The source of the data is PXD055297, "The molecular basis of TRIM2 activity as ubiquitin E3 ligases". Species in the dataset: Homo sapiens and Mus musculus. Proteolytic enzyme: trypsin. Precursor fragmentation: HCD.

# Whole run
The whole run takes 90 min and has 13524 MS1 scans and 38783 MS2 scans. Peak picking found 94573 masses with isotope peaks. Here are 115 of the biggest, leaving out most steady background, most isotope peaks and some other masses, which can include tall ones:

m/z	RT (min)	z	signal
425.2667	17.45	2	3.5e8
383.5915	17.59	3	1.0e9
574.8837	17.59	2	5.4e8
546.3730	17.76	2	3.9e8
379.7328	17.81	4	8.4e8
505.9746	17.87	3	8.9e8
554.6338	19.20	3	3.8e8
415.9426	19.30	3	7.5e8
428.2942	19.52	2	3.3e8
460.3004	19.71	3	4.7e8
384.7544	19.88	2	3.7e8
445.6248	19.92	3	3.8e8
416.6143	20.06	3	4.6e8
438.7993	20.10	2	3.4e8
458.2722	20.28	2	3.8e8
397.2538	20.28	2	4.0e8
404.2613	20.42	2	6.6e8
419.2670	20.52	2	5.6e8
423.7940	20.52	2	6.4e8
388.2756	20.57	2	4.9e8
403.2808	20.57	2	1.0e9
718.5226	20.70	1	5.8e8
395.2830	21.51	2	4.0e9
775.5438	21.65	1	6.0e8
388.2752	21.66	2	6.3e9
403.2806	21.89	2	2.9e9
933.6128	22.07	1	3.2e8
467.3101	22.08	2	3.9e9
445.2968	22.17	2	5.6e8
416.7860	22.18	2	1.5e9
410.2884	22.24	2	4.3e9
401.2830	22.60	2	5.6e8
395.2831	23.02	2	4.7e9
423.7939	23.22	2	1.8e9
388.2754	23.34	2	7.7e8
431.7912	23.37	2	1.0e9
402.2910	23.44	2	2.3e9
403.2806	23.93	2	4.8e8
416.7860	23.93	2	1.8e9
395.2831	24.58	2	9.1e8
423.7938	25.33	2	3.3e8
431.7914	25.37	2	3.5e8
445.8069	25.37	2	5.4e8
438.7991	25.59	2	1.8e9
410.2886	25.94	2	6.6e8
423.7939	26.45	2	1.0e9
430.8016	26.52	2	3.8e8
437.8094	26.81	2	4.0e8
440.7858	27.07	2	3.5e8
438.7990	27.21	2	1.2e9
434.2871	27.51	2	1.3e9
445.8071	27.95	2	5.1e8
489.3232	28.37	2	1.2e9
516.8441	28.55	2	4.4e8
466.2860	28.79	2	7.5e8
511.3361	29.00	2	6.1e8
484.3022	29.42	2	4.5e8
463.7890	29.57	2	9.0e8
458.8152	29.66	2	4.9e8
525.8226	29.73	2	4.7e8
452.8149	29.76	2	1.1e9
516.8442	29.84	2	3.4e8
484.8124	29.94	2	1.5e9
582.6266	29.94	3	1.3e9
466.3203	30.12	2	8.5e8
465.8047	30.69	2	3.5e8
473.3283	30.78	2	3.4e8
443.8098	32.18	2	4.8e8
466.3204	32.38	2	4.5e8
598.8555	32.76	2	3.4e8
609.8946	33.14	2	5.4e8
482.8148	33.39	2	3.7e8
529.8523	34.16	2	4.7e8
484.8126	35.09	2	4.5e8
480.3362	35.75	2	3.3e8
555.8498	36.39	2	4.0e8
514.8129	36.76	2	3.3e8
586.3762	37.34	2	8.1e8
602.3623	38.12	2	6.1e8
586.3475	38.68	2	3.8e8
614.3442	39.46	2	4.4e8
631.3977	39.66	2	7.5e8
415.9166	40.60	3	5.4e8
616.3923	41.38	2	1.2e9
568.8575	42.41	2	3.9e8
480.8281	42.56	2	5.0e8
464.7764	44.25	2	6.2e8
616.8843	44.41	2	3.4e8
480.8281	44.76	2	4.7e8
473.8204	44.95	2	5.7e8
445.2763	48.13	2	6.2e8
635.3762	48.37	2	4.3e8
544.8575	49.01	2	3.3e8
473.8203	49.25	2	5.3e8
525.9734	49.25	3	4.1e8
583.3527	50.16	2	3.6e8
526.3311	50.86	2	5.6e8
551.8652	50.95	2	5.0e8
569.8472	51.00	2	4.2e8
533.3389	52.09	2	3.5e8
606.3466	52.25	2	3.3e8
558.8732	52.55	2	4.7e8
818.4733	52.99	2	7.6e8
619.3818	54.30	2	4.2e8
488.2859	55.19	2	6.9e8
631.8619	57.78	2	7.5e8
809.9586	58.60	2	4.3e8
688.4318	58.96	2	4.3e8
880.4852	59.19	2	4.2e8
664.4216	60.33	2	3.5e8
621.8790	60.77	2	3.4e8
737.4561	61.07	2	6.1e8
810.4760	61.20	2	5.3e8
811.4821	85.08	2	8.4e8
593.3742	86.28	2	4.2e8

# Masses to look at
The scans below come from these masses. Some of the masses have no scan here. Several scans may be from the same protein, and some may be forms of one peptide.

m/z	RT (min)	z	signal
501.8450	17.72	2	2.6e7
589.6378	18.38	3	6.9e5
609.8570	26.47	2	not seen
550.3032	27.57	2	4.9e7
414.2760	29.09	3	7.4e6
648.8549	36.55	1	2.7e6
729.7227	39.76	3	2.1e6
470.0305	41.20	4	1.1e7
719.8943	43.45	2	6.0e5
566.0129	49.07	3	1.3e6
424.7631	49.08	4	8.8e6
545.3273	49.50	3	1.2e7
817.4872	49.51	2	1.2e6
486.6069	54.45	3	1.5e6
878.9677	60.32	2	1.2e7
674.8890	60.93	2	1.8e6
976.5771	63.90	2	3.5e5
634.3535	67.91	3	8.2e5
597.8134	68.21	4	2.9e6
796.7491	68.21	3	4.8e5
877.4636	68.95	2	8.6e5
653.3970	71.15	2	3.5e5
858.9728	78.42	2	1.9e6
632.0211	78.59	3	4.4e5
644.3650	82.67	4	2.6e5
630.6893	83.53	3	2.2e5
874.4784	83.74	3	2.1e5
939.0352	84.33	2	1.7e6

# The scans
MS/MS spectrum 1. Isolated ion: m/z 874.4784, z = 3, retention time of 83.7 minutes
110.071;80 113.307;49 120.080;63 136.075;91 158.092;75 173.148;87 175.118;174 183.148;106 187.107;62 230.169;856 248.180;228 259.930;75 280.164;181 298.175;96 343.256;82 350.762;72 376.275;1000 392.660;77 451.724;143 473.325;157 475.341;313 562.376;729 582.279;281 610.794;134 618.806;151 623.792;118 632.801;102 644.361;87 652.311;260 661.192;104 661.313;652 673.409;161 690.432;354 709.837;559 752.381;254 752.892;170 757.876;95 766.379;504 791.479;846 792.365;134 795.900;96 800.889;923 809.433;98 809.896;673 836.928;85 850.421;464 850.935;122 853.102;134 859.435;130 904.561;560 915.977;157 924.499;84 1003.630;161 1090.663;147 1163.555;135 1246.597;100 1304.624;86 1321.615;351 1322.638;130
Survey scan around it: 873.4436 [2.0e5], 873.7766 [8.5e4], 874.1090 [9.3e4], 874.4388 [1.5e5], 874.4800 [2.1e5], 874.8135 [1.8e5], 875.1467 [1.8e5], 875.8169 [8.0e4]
Best hit: (tmt)-REEEEFNTGPLSVLTQSVK(tmt), probability 0.99
Interpreted peaks: 376.275 is y1; 475.341 is y2; 562.376 is y3; 690.432 is y4; 791.479 is y5; 904.561 is y6; 1003.630 is y7; 1090.663 is y8; 644.361 is b3; 451.724 is b5++; 1163.555 is b7; 582.279 is b7++; 632.801 is b8++; 1321.615 is b9; 661.313 is b9++; 709.837 is b10++; 766.379 is b11++; 809.896 is b12++; 859.435 is b13++; 915.977 is b14++; 673.409 is y4-NH3; 1246.597 is b8-H2O; 623.792 is b8-H2O++; 652.311 is b9-H2O++; 757.876 is b11-NH3++; 800.889 is b12-H2O++; 850.421 is b13-H2O++; 187.107 is int SV; 280.164 is int PLS-H2O; 298.175 is int PLS; 120.080 is immonium F; 230.169 is whole tag

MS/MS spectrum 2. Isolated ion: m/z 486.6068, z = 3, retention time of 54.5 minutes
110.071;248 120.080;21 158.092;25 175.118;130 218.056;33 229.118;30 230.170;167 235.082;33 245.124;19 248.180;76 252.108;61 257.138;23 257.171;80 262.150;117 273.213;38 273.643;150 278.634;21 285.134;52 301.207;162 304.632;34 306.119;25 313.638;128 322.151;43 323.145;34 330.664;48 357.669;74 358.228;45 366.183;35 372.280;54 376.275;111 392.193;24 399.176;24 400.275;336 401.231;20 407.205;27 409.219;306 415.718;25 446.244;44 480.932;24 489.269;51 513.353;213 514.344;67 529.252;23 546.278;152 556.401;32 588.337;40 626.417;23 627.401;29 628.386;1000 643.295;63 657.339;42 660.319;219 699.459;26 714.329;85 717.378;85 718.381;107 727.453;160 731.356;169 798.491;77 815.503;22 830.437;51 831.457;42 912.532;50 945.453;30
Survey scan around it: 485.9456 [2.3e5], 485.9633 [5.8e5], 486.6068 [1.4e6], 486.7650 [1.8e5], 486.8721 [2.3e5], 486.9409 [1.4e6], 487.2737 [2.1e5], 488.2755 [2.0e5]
Best hit: (tmt)-AVLDVANHFSR, probability 0.99
Interpreted peaks: 175.118 is y1; 262.150 is y2; 409.219 is y3; 546.278 is y4; 273.643 is y4++; 660.319 is y5; 330.664 is y5++; 731.356 is y6; 366.183 is y6++; 415.718 is y7++; 945.453 is y8; 301.207 is b1; 400.275 is b2; 628.386 is b4; 727.453 is b5; 798.491 is b6; 912.532 is b7; 158.092 is y1-NH3; 245.124 is y2-NH3; 392.193 is y3-NH3; 529.252 is y4-NH3; 643.295 is y5-NH3; 322.151 is y5-NH3++; 714.329 is y6-NH3; 357.669 is y6-NH3++; 407.205 is y7-NH3++; 273.213 is a1; 372.280 is a2; 699.459 is a5; 480.932 is precursor-NH3+++; 229.118 is int LD; 252.108 is int NH; 257.138 is int HF-CO; 285.134 is int HF; 323.145 is int ANH; 399.176 is int NHF; 110.071 is immonium H; 120.080 is immonium F; 230.170 is whole tag

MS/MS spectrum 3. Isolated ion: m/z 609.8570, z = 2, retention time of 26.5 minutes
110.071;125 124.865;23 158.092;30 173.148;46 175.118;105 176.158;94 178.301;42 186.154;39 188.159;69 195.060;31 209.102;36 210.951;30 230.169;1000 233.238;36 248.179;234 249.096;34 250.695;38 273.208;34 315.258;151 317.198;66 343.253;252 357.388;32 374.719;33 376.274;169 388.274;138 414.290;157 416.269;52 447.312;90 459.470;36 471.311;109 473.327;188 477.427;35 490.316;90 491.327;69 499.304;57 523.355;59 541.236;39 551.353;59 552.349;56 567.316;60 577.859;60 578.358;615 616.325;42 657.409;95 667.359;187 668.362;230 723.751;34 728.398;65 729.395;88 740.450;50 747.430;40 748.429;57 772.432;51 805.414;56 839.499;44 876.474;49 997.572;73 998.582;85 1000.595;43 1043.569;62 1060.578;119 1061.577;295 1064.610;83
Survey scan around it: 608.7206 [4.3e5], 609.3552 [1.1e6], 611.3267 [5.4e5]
Best hit: no confident match

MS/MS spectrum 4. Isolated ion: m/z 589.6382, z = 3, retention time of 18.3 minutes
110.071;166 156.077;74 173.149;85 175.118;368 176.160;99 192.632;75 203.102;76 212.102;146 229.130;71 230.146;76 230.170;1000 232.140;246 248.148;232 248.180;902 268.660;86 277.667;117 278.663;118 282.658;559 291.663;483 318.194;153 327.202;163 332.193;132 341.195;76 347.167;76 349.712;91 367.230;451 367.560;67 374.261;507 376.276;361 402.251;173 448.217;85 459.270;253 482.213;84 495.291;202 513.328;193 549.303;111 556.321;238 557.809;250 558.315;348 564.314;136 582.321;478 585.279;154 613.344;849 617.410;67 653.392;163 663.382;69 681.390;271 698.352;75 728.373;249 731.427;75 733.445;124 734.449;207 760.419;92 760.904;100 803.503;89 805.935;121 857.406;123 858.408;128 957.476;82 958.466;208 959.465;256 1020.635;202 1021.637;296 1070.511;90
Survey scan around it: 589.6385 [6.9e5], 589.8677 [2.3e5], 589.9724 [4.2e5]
Best hit: (tmt)-HQSVQTEDGPGGVAR, probability 0.99
Interpreted peaks: 175.118 is y1; 402.251 is y4; 459.270 is y5; 556.321 is y6; 278.663 is y6++; 613.344 is y7; 728.373 is y8; 857.406 is y9; 958.466 is y10; 367.230 is b1; 495.291 is b2; 248.148 is b2++; 582.321 is b3; 291.663 is b3++; 681.390 is b4; 341.195 is b4++; 229.130 is y2-NH3; 564.314 is b3-H2O; 282.658 is b3-H2O++; 663.382 is b4-H2O; 332.193 is b4-H2O++; 653.392 is a4; 212.102 is int GPG; 110.071 is immonium H; 230.170 is whole tag; 858.408 is y9 isotope

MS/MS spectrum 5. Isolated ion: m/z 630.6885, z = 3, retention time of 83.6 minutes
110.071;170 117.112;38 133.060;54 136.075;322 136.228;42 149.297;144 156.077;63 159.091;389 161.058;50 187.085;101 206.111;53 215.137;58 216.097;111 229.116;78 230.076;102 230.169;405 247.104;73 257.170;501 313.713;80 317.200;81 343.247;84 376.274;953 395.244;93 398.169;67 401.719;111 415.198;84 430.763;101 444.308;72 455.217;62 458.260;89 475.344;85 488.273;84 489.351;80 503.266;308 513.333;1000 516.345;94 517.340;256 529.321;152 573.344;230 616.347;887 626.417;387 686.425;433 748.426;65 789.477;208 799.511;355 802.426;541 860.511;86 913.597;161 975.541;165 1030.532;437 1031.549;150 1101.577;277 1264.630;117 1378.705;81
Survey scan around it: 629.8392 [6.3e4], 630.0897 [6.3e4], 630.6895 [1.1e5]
Best hit: (tmt)-SGELWLDAYLHK(tmt), probability 0.99
Interpreted peaks: 376.274 is y1; 513.333 is y2; 257.170 is y2++; 626.417 is y3; 313.713 is y3++; 789.477 is y4; 395.244 is y4++; 860.511 is y5; 430.763 is y5++; 975.541 is y6; 488.273 is y6++; 317.200 is b1; 503.266 is b3; 616.347 is b4; 802.426 is b5; 1030.532 is b7; 1101.577 is b8; 1264.630 is b9; 229.116 is int LD; 415.198 is int WLD; 110.071 is immonium H; 136.075 is immonium Y; 159.091 is immonium W; 230.169 is whole tag

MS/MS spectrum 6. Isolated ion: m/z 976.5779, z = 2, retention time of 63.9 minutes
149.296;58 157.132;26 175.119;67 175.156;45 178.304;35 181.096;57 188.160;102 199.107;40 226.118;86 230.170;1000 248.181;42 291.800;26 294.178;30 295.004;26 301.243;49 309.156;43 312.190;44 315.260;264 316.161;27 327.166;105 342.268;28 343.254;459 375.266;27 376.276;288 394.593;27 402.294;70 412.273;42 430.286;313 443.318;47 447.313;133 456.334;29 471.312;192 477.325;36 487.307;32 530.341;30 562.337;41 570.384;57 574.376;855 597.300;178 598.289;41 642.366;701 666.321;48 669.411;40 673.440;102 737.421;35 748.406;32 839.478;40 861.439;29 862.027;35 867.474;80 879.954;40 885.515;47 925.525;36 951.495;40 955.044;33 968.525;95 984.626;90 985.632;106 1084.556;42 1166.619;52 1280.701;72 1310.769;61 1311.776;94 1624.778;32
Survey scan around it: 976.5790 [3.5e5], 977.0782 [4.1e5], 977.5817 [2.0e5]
Best hit: (tmt)-LSPDPQTPTLVPTK(tmt), probability 0.99
Interpreted peaks: 376.276 is y1; 477.325 is y2; 574.376 is y3; 673.440 is y4; 984.626 is y7; 343.254 is b1; 430.286 is b2; 642.366 is b4; 867.474 is b6; 968.525 is b7; 1166.619 is b9; 412.273 is b2-H2O; 951.495 is b7-NH3; 315.260 is a1; 402.294 is a2; 839.478 is a6; 181.096 is int TP-H2O; 199.107 is int TP; 226.118 is int PQ; 309.156 is int PQT-H2O; 312.190 is int PTL; 327.166 is int PQT; 230.170 is whole tag; 985.632 is y7 isotope

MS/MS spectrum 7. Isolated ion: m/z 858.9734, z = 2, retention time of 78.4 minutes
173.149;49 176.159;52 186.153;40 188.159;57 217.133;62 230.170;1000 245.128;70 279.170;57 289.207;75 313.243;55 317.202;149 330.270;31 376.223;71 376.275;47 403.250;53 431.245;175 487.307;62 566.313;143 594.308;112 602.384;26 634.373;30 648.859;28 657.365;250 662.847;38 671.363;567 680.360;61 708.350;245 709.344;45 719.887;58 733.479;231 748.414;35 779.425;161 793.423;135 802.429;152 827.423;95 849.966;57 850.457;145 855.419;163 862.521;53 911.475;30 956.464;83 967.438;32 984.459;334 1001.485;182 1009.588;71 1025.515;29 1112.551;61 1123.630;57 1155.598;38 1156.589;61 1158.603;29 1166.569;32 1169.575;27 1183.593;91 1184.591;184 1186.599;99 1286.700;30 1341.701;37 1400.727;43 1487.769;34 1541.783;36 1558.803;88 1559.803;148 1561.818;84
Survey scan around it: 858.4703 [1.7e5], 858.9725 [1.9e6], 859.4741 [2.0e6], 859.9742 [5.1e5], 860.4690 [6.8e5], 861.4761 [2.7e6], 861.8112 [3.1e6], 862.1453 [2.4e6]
Best hit: (tmt)-SNYNFEK(tmt)PFL, probability 0.99
Interpreted peaks: 279.170 is y2; 376.223 is y3; 733.479 is y4; 862.521 is y5; 1009.588 is y6; 1123.630 is y7; 1286.700 is y8; 1400.727 is y9; 317.202 is b1; 431.245 is b2; 594.308 is b3; 708.350 is b4; 855.419 is b5; 984.459 is b6; 671.363 is b7++; 719.887 is b8++; 793.423 is b9++; 967.438 is b6-NH3; 662.847 is b7-NH3++; 289.207 is a1; 403.250 is a2; 566.313 is a3; 680.360 is a4; 827.423 is a5; 956.464 is a6; 849.966 is precursor-H2O++; 850.457 is precursor-NH3++; 217.133 is int PF-CO; 245.128 is int PF; 487.307 is int EK(tmt); 602.384 is int K(tmt)PF; 634.373 is int FEK(tmt); 748.414 is int NFEK(tmt); 230.170 is whole tag

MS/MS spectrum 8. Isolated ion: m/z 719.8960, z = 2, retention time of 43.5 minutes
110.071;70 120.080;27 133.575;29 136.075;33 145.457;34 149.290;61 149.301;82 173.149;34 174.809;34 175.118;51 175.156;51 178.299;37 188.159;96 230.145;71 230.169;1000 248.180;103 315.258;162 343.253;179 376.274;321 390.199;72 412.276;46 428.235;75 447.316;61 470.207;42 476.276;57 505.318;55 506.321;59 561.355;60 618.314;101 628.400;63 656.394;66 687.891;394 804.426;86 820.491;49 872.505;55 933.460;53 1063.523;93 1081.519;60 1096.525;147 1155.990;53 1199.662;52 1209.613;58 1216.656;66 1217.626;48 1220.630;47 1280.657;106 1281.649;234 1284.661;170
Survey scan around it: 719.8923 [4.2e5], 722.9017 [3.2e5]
Best hit: unassigned

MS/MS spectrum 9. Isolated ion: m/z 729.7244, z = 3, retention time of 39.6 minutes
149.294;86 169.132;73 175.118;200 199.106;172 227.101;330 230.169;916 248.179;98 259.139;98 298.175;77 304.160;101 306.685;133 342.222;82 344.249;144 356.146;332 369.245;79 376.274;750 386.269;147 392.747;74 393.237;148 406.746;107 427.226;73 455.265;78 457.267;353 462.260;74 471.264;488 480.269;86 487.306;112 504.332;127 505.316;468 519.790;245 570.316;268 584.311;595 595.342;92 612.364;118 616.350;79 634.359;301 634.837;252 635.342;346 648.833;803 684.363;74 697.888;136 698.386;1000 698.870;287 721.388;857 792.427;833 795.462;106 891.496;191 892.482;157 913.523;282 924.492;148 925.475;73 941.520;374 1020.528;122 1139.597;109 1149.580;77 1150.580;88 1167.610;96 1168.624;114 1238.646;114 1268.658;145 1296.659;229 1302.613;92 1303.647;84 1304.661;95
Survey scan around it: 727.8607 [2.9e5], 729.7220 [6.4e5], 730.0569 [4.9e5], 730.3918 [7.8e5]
Best hit: (tmt)-RPEVTEPEEVASEEK(tmt), probability 0.99
Interpreted peaks: 376.274 is y1; 505.316 is y2; 634.359 is y3; 721.388 is y4; 792.427 is y5; 891.496 is y6; 1020.528 is y7; 1149.580 is y8; 386.269 is b1; 612.364 is b3; 306.685 is b3++; 406.746 is b5++; 941.520 is b6; 471.264 is b6++; 519.790 is b7++; 1167.610 is b8; 584.311 is b8++; 1296.659 is b9; 648.833 is b9++; 487.306 is y2-H2O; 616.350 is y3-H2O; 595.342 is b3-NH3; 298.175 is b3-NH3++; 924.492 is b6-NH3; 462.260 is b6-H2O++; 1150.580 is b8-NH3; 913.523 is a6; 1268.658 is a9; 199.106 is int PE-CO; 227.101 is int PE; 356.146 is int EPE; 230.169 is whole tag

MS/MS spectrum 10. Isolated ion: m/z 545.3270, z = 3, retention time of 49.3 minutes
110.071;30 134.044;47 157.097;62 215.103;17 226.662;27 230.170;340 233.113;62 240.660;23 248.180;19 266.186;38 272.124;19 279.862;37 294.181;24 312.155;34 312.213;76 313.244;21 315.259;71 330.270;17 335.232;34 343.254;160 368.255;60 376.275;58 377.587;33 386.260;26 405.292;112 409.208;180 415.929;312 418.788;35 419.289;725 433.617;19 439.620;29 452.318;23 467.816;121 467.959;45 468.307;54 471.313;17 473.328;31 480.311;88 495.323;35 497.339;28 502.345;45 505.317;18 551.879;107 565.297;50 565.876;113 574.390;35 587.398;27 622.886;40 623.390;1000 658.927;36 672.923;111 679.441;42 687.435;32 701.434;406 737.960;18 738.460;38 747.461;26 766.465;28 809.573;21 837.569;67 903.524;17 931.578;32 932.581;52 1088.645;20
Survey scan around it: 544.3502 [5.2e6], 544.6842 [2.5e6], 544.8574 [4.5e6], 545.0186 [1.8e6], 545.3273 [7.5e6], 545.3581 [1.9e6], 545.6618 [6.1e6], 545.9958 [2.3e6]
Best hit: (tmt)-LHK(tmt)PPVDVGVD, probability 0.99
Interpreted peaks: 134.044 is y1; 233.113 is y2; 343.254 is b1; 480.311 is b2; 240.660 is b2++; 837.569 is b3; 419.289 is b3++; 467.816 is b4++; 565.876 is b6++; 623.390 is b7++; 672.923 is b8++; 701.434 is b9++; 215.103 is y2-H2O; 272.124 is y3-H2O; 315.259 is a1; 452.318 is a2; 809.573 is a3; 157.097 is int VG; 294.181 is int PPV; 312.155 is int PVD; 409.208 is int PPVD; 495.323 is int HK(tmt); 565.297 is int PPVDVG; 110.071 is immonium H; 230.170 is whole tag

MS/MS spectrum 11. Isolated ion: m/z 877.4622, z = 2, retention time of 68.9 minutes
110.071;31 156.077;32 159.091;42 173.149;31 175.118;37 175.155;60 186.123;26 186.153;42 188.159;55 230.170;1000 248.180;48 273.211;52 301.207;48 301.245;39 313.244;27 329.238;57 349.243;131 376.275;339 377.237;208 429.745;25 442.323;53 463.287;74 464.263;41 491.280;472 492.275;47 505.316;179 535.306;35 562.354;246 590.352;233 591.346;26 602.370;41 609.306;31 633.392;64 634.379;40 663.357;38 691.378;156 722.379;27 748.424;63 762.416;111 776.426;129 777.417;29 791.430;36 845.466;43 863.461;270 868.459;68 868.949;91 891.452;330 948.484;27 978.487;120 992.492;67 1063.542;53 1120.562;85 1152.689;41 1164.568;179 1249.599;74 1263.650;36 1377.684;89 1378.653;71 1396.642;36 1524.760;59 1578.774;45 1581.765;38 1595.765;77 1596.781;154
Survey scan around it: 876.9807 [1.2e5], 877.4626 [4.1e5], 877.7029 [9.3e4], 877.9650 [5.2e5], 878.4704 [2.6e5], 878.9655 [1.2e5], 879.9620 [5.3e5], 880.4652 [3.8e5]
Best hit: (tmt)-FNVWDTAGQ(deam)EK(tmt), probability 0.99
Interpreted peaks: 376.275 is y1; 505.316 is y2; 691.378 is y4; 762.416 is y5; 863.461 is y6; 978.487 is y7; 1164.568 is y8; 1263.650 is y9; 1377.684 is y10; 377.237 is b1; 491.280 is b2; 590.352 is b3; 776.426 is b4; 891.452 is b5; 992.492 is b6; 1063.542 is b7; 1120.562 is b8; 1249.599 is b9; 1378.653 is b10; 349.243 is a1; 463.287 is a2; 562.354 is a3; 868.459 is precursor-H2O++; 868.949 is precursor-NH3++; 159.091 is immonium W; 230.170 is whole tag

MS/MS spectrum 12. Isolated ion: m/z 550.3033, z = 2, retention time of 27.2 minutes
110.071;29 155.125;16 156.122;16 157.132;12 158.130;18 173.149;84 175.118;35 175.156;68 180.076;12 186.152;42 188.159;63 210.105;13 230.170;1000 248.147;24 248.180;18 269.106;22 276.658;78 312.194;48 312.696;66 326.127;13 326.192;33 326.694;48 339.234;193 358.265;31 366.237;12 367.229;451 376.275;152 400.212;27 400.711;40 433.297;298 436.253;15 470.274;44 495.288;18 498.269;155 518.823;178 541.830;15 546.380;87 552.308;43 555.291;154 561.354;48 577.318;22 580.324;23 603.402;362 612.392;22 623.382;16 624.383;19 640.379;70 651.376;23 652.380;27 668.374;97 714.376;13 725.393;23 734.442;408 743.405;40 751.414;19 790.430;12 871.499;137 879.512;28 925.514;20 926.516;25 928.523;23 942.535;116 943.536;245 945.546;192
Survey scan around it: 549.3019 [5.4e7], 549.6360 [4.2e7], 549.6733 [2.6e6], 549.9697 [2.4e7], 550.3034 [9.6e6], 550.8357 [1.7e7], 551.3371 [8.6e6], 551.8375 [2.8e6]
Best hit: no reliable match

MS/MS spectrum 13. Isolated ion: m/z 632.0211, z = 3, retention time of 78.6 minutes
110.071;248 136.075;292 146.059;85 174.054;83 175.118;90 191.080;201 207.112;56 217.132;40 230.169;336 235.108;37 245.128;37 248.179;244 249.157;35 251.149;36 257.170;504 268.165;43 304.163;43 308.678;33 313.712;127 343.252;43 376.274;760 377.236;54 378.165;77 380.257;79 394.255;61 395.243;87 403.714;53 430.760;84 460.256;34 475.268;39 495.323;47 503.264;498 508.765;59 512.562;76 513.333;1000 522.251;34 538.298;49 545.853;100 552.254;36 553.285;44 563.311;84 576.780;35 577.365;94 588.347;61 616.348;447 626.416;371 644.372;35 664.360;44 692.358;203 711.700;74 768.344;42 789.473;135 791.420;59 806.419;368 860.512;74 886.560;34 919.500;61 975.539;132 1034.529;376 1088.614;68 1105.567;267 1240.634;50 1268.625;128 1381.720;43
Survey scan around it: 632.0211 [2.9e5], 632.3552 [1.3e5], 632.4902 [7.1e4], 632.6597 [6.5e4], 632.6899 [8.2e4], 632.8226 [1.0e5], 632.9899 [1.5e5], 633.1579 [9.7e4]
Relative to scan 5, this peptide measures about 4.00 Da heavier. Shared peaks include that scan's y2++, y3, y3++, y4, y4++, y5, y5++ and y6. Shifted by that mass: scan 5's b5 to 806.419, b7 to 1034.529, b8 to 1105.567, b9 to 1268.625.
Best hit: (tmt)-SGELW(kyn)LDAYLHK(tmt), probability 0.90
Interpreted peaks: 376.274 is y1; 513.333 is y2; 257.170 is y2++; 626.416 is y3; 313.712 is y3++; 789.473 is y4; 395.243 is y4++; 860.512 is y5; 430.760 is y5++; 975.539 is y6; 1088.614 is y7; 503.264 is b3; 616.348 is b4; 806.419 is b5; 919.500 is b6; 1034.529 is b7; 1105.567 is b8; 1268.625 is b9; 1381.720 is b10; 495.323 is y2-H2O; 475.268 is a3; 1240.634 is a9; 207.112 is int AY-CO; 235.108 is int AY; 251.149 is int LH; 304.163 is int LW(kyn); 110.071 is immonium H; 136.075 is immonium Y; 230.169 is whole tag

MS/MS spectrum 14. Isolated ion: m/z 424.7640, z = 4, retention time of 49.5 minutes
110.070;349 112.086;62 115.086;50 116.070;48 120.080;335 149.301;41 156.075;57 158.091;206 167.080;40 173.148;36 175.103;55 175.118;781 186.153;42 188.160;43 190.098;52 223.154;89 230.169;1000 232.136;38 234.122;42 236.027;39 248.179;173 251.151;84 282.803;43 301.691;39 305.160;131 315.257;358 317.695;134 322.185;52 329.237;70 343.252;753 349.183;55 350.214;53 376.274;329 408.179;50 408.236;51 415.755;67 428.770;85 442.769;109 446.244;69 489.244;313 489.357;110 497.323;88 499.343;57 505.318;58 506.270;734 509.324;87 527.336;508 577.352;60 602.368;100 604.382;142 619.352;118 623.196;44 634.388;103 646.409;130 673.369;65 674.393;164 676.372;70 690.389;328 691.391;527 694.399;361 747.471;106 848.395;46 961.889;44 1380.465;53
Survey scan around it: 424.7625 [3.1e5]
Best hit: (tmt)-VPAHLHLPPEK(tmt), probability 0.90
Interpreted peaks: 376.274 is y1; 505.318 is y2; 602.368 is y3; 301.691 is y3++; 350.214 is y4++; 329.237 is b1; 497.323 is b3; 634.388 is b4; 317.695 is b4++; 747.471 is b5; 442.769 is b6++; 110.070 is immonium H; 230.169 is whole tag

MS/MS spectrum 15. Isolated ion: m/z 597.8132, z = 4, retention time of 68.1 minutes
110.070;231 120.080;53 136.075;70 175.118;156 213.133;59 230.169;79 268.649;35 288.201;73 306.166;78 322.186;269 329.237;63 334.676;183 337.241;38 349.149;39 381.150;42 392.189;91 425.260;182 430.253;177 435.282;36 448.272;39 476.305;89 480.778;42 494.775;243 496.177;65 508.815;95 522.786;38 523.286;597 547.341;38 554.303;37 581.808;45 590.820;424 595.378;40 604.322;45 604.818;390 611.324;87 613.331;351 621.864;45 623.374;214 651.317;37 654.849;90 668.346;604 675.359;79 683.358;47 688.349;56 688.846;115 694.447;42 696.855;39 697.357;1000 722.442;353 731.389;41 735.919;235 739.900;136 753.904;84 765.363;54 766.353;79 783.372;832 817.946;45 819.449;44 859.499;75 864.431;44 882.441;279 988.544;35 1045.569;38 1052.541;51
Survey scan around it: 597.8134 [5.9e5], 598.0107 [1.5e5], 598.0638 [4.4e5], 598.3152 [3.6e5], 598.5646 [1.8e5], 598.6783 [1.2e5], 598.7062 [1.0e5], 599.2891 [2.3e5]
Best hit: (tmt)-VFFVHEGYQGLVDGGEHIR, probability 0.99
Interpreted peaks: 175.118 is y1; 288.201 is y2; 425.260 is y3; 213.133 is y3++; 554.303 is y4; 611.324 is y5; 306.166 is y5++; 668.346 is y6; 334.676 is y6++; 783.372 is y7; 392.189 is y7++; 882.441 is y8; 1052.541 is y10; 765.363 is y14++; 329.237 is b1; 476.305 is b2; 623.374 is b3; 722.442 is b4; 859.499 is b5; 430.253 is b5++; 988.544 is b6; 494.775 is b6++; 1045.569 is b7; 523.286 is b7++; 604.818 is b8++; 697.357 is b10++; 753.904 is b11++; 268.649 is y4-H2O++; 651.317 is y6-NH3; 864.431 is y8-H2O; 688.349 is b10-H2O++; 688.846 is b10-NH3++; 595.378 is a3; 694.447 is a4; 349.149 is int GYQ; 381.150 is int GGEH; 110.070 is immonium H; 120.080 is immonium F; 136.075 is immonium Y; 230.169 is whole tag

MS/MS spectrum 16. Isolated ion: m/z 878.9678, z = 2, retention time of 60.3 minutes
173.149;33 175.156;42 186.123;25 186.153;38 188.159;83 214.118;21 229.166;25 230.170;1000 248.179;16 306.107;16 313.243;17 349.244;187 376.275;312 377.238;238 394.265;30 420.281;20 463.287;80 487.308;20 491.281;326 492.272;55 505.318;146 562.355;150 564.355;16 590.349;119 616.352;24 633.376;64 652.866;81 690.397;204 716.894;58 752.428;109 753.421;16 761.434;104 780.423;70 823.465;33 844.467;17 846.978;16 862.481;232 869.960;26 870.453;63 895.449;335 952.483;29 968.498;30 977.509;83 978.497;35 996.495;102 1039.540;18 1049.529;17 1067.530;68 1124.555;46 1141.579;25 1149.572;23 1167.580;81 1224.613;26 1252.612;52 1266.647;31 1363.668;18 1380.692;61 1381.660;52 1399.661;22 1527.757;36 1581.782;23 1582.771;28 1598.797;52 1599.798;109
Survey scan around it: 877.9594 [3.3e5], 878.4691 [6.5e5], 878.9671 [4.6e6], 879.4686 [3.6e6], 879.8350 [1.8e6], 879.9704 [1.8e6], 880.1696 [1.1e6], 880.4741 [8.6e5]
Compared with scan 11, the neutral mass is about 3.01 Da heavier. The peaks in common include scan 11's b1, b2, b3, y1 and y2. Shifted by that mass: scan 11's b9 to 1252.612, b10 to 1381.660, y8 to 1167.580, y9 to 1266.647, y10 to 1380.692.
Best hit: (tmt)-FNVW(kyn)DTAGQEK(tmt), probability 0.90
Interpreted peaks: 376.275 is y1; 505.318 is y2; 633.376 is y3; 690.397 is y4; 761.434 is y5; 862.481 is y6; 977.509 is y7; 1167.580 is y8; 1266.647 is y9; 1380.692 is y10; 377.238 is b1; 491.281 is b2; 590.349 is b3; 780.423 is b4; 895.449 is b5; 996.495 is b6; 1067.530 is b7; 1124.555 is b8; 1252.612 is b9; 1381.660 is b10; 487.308 is y2-H2O; 616.352 is y3-NH3; 844.467 is y6-H2O; 1149.572 is y8-H2O; 1049.529 is b7-H2O; 349.244 is a1; 463.287 is a2; 562.355 is a3; 752.428 is a4; 968.498 is a6; 1039.540 is a7; 1224.613 is a9; 869.960 is precursor-H2O++; 870.453 is precursor-NH3++; 186.123 is int NV-CO; 214.118 is int NV; 306.107 is int W(kyn)D; 230.170 is whole tag

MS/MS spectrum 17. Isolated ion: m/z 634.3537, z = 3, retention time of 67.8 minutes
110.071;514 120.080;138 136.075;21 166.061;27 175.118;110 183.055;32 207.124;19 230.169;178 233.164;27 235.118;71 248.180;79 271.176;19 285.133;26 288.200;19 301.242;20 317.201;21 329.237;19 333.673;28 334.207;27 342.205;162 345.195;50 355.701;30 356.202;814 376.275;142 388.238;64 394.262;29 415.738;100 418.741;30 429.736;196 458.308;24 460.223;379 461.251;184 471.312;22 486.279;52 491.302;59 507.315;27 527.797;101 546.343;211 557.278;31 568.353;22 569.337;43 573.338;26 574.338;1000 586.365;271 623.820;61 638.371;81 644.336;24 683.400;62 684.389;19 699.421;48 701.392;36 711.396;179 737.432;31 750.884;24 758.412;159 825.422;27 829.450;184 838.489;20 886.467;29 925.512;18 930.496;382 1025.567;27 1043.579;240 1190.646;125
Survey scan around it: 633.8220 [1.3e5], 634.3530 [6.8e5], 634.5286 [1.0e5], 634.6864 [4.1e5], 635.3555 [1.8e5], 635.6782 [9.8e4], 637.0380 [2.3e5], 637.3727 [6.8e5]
Best hit: (tmt)-SSGLHFLTAGDQGILR, probability 0.99
Interpreted peaks: 175.118 is y1; 288.200 is y2; 458.308 is y4; 586.365 is y5; 701.392 is y6; 758.412 is y7; 829.450 is y8; 930.496 is y9; 1043.579 is y10; 1190.646 is y11; 317.201 is b1; 461.251 is b3; 574.338 is b4; 711.396 is b5; 356.202 is b5++; 429.736 is b6++; 486.279 is b7++; 750.884 is b13++; 271.176 is y2-NH3; 569.337 is y5-NH3; 1025.567 is y10-H2O; 527.797 is b8-H2O++; 546.343 is a4; 683.400 is a5; 285.133 is int HF; 110.071 is immonium H; 120.080 is immonium F; 230.169 is whole tag

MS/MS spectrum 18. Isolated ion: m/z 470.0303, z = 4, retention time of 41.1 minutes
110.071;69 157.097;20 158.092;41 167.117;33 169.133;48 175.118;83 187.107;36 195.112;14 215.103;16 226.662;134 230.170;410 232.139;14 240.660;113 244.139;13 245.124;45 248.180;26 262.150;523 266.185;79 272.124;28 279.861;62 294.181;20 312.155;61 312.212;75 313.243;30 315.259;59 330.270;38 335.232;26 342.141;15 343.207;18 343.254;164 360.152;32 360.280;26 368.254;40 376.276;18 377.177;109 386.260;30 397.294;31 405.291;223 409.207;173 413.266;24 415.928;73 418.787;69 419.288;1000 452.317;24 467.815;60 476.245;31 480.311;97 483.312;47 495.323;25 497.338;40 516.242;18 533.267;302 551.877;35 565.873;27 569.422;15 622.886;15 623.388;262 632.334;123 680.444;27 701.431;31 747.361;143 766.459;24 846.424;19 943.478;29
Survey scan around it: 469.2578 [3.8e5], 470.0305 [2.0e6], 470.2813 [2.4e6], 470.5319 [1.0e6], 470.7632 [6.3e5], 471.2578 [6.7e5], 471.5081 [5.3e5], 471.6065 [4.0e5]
Compared with scan 10, the neutral mass is about 243.13 Da heavier. Recurring here: that scan's b1, b2, b2++, b3++, b4++, b6++, b7++ and b9++. Shifted by that mass: that scan's y1 to 377.177 (y3 here), y2 to 476.245 (y4 here).
Best hit: (tmt)-LHK(tmt)PPVDVGVDSR, probability 0.99
Interpreted peaks: 175.118 is y1; 262.150 is y2; 377.177 is y3; 476.245 is y4; 533.267 is y5; 632.334 is y6; 747.361 is y7; 846.424 is y8; 943.478 is y9; 343.254 is b1; 480.311 is b2; 240.660 is b2++; 419.288 is b3++; 279.861 is b3+++; 467.815 is b4++; 312.212 is b4+++; 565.873 is b6++; 623.388 is b7++; 415.928 is b7+++; 701.431 is b9++; 158.092 is y1-NH3; 244.139 is y2-H2O; 245.124 is y2-NH3; 360.152 is y3-NH3; 516.242 is y5-NH3; 315.259 is a1; 452.317 is a2; 157.097 is int VG; 167.117 is int PP-CO; 187.107 is int VD-CO; 195.112 is int PP; 215.103 is int VD; 272.124 is int DVG; 294.181 is int PPV; 312.155 is int PVD; 409.207 is int PPVD; 495.323 is int HK(tmt); 110.071 is immonium H; 230.170 is whole tag

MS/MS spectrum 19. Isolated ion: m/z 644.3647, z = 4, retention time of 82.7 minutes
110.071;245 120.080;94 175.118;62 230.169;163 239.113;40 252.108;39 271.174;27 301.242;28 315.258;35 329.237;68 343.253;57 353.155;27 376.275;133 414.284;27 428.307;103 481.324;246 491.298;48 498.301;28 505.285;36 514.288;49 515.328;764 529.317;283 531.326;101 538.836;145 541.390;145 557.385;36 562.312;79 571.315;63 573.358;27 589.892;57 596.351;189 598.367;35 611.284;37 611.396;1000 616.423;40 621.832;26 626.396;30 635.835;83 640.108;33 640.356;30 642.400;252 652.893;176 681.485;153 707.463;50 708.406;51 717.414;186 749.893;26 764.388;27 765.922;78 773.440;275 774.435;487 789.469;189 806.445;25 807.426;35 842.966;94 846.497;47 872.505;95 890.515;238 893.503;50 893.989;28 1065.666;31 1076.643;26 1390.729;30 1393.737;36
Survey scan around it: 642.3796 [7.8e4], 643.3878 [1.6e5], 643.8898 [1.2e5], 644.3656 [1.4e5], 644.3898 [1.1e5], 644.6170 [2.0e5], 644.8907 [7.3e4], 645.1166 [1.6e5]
Best hit: (tmt)-IADLFTHNEIDDLK(tmt)DK(tmt), probability 0.99
Interpreted peaks: 376.275 is y1; 491.298 is y2; 481.324 is y4++; 538.836 is y5++; 596.351 is y6++; 652.893 is y7++; 717.414 is y8++; 774.435 is y9++; 842.966 is y10++; 562.312 is y10+++; 343.253 is b1; 529.317 is b3; 642.400 is b4; 789.469 is b5; 890.515 is b6; 514.288 is b7++; 571.315 is b8++; 635.835 is b9++; 749.893 is b11++; 708.406 is y8-H2O++; 765.922 is y9-NH3++; 872.505 is b6-H2O; 505.285 is b7-H2O++; 315.258 is a1; 640.108 is precursor-NH3++++; 239.113 is int TH; 252.108 is int HN; 353.155 is int THN; 110.071 is immonium H; 120.080 is immonium F; 230.169 is whole tag; 640.356 is precursor-NH3++++ isotope

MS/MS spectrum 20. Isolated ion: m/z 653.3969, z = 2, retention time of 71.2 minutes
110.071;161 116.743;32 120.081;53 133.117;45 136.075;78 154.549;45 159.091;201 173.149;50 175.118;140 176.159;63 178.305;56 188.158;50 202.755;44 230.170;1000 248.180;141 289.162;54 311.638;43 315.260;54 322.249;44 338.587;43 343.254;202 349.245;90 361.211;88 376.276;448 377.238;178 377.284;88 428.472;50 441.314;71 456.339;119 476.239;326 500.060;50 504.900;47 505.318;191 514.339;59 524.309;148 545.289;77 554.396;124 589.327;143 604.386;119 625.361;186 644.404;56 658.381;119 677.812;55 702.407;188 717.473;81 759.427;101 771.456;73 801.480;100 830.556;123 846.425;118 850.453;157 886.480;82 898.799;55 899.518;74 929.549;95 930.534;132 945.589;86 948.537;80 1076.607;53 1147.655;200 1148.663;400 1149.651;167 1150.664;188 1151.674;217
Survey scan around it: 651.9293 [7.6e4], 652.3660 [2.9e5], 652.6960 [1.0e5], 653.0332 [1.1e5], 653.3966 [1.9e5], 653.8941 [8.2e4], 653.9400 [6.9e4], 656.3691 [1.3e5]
Best hit: (tmt)-MDLLVEK(tmt), probability 0.99
Interpreted peaks: 376.276 is y1; 505.318 is y2; 604.386 is y3; 717.473 is y4; 830.556 is y5; 945.589 is y6; 361.211 is b1; 476.239 is b2; 589.327 is b3; 702.407 is b4; 801.480 is b5; 230.170 is whole tag

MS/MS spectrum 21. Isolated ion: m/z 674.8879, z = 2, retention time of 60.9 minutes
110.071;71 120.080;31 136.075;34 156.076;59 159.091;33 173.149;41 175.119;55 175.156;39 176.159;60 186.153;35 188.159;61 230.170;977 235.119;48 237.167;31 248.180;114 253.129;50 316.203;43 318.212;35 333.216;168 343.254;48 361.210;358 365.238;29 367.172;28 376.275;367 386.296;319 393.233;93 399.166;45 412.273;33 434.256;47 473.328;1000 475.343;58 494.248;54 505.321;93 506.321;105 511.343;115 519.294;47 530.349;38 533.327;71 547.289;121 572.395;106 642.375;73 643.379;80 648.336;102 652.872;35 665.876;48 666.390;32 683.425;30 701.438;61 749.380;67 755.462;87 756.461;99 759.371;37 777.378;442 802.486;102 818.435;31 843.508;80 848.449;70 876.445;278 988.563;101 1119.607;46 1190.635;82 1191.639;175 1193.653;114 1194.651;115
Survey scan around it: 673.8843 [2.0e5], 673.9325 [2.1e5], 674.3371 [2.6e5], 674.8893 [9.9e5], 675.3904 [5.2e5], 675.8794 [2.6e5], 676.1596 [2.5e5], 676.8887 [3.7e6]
Best hit: (tmt)-MWTEVPK(tmt), probability 0.99
Interpreted peaks: 376.275 is y1; 473.328 is y2; 572.395 is y3; 701.438 is y4; 802.486 is y5; 988.563 is y6; 361.210 is b1; 547.289 is b2; 648.336 is b3; 777.378 is b4; 876.445 is b5; 683.425 is y4-H2O; 393.233 is y5-NH3++; 759.371 is b4-H2O; 333.216 is a1; 519.294 is a2; 749.380 is a4; 848.449 is a5; 665.876 is precursor-H2O++; 159.091 is immonium W; 230.170 is whole tag

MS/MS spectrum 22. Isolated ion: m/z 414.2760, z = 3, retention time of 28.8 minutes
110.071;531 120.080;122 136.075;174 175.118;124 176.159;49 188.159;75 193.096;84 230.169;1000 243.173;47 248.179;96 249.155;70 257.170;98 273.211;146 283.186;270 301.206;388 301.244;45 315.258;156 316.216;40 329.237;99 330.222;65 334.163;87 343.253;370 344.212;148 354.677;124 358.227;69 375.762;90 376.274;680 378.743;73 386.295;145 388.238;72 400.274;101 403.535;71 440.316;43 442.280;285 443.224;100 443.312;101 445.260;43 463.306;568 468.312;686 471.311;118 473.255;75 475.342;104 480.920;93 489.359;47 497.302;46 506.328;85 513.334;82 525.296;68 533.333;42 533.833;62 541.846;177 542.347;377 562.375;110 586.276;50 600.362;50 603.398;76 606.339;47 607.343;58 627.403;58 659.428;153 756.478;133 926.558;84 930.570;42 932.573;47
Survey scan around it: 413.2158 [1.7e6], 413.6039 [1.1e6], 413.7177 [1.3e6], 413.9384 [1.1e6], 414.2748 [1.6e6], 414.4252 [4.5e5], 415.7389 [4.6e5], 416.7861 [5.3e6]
Best hit: (tmt)-VRPPVSK(tmt), probability 0.99
Interpreted peaks: 376.274 is y1; 463.306 is y2; 562.375 is y3; 659.428 is y4; 756.478 is y5; 378.743 is y5++; 329.237 is b1; 243.173 is b2++; 468.312 is b2-NH3; 283.186 is b3-NH3++; 301.244 is a1; 230.169 is whole tag

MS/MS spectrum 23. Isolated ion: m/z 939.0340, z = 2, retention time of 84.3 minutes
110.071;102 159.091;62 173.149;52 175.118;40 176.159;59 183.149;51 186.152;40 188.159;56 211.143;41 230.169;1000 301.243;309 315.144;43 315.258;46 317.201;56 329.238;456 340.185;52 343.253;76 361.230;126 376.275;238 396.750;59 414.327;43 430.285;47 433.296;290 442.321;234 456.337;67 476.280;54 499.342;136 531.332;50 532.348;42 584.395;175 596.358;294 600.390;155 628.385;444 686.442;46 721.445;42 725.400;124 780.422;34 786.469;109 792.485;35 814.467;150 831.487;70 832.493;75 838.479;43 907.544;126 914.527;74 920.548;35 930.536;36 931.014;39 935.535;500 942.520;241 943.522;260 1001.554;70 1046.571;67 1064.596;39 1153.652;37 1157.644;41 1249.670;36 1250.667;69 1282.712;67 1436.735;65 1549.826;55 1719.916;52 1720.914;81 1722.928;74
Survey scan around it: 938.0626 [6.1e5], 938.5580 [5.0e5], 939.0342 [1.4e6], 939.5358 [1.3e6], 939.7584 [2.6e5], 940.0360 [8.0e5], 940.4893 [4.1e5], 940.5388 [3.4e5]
Best hit: (tmt)-VLGEWQPLEYGK(tmt), probability 0.95 / (tmt)-VLGEWQPIEYGK(tmt), probability 0.05
Leucine and isoleucine cannot be told apart here.
Interpreted peaks under the best match: 376.275 is y1; 433.296 is y2; 596.358 is y3; 725.400 is y4; 838.479 is y5; 935.535 is y6; 1249.670 is y8; 329.238 is b1; 442.321 is b2; 499.342 is b3; 628.385 is b4; 814.467 is b5; 942.520 is b6; 1046.571 is y7-NH3; 301.243 is a1; 414.327 is a2; 600.390 is a4; 786.469 is a5; 914.527 is a6; 183.149 is int PL-CO; 211.143 is int PL; 315.144 is int WQ; 340.185 is int PLE; 159.091 is immonium W; 230.169 is whole tag; 943.522 is b6 isotope

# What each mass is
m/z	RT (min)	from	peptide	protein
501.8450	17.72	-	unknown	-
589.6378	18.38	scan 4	(tmt)-HQSVQTEDGPGGVAR	Mast1
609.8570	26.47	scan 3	unknown	-
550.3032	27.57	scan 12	unknown	-
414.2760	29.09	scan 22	(tmt)-VRPPVSK(tmt)	Pfkm
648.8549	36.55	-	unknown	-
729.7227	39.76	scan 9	(tmt)-RPEVTEPEEVASEEK(tmt)	Slc16a3
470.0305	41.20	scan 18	(tmt)-LHK(tmt)PPVDVGVDSR	Slc16a3
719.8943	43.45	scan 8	unknown	-
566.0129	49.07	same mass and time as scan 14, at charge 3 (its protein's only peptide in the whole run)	(tmt)-VPAHLHLPPEK(tmt)	Htt (rests on one peptide)
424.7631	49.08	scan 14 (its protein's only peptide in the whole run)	(tmt)-VPAHLHLPPEK(tmt)	Htt (rests on one peptide)
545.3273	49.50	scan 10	(tmt)-LHK(tmt)PPVDVGVD	Slc16a3
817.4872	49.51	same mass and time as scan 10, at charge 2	(tmt)-LHK(tmt)PPVDVGVD	Slc16a3
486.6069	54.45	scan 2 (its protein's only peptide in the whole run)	(tmt)-AVLDVANHFSR	Pex13 (rests on one peptide)
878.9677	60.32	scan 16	(tmt)-FNVW(kyn)DTAGQEK(tmt)	Ran (or a close relative)
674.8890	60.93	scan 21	(tmt)-MWTEVPK(tmt)	Snrpd2
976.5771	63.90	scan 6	(tmt)-LSPDPQTPTLVPTK(tmt)	Mast1
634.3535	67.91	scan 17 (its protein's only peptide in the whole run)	(tmt)-SSGLHFLTAGDQGILR	Tbl3 (rests on one peptide)
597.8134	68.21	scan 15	(tmt)-VFFVHEGYQGLVDGGEHIR	Pfkm
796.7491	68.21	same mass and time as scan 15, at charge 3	(tmt)-VFFVHEGYQGLVDGGEHIR	Pfkm
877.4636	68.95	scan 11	(tmt)-FNVWDTAGQ(deam)EK(tmt)	Ran (or a close relative)
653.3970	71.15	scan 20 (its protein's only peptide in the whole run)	(tmt)-MDLLVEK(tmt)	Gna12 (rests on one peptide)
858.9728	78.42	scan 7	(tmt)-SNYNFEK(tmt)PFL	Ran
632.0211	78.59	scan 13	(tmt)-SGELW(kyn)LDAYLHK(tmt)	Fads2
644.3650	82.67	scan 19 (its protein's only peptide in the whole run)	(tmt)-IADLFTHNEIDDLK(tmt)DK(tmt)	Sanbr (rests on one peptide)
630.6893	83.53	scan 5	(tmt)-SGELWLDAYLHK(tmt)	Fads2
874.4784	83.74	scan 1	(tmt)-REEEEFNTGPLSVLTQSVK(tmt)	Snrpd2
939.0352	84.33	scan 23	(tmt)-VLGEWQPLEYGK(tmt)	Fads2

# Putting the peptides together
- Scans 1 and 21: 2 peptides of Small nuclear ribonucleoprotein Sm D2 (Snrpd2, P62317). These scans cover residues 19-37 and 73-79 of its 118 residues.
- Scans 4 and 6: 2 peptides of Microtubule-associated serine/threonine-protein kinase 1 (Mast1, Q9R1L5). These scans cover residues 1392-1406 and 1504-1517 of its 1570 residues.
- Scans 5, 13 and 23: 2 peptides of Acyl-CoA 6-desaturase (Fads2, Q9Z0R9). These scans cover residues 240-251 and 433-444 of its 444 residues.
- Scans 7, 11 and 16: 2 peptides of GTP-binding nuclear protein Ran (Ran, P62827). These scans cover residues 61-71 and 153-162 of its 216 residues. 1 of the peptides could also come from a close relative.
- Scans 9, 10 and 18: 3 peptides of Monocarboxylate transporter 4 (Slc16a3, P57787). These scans cover residues 419-446 of its 470 residues.
- Scans 15 and 22: 2 peptides of ATP-dependent 6-phosphofructokinase, muscle type (Pfkm, P47857). These scans cover residues 48-66 and 391-397 of its 780 residues.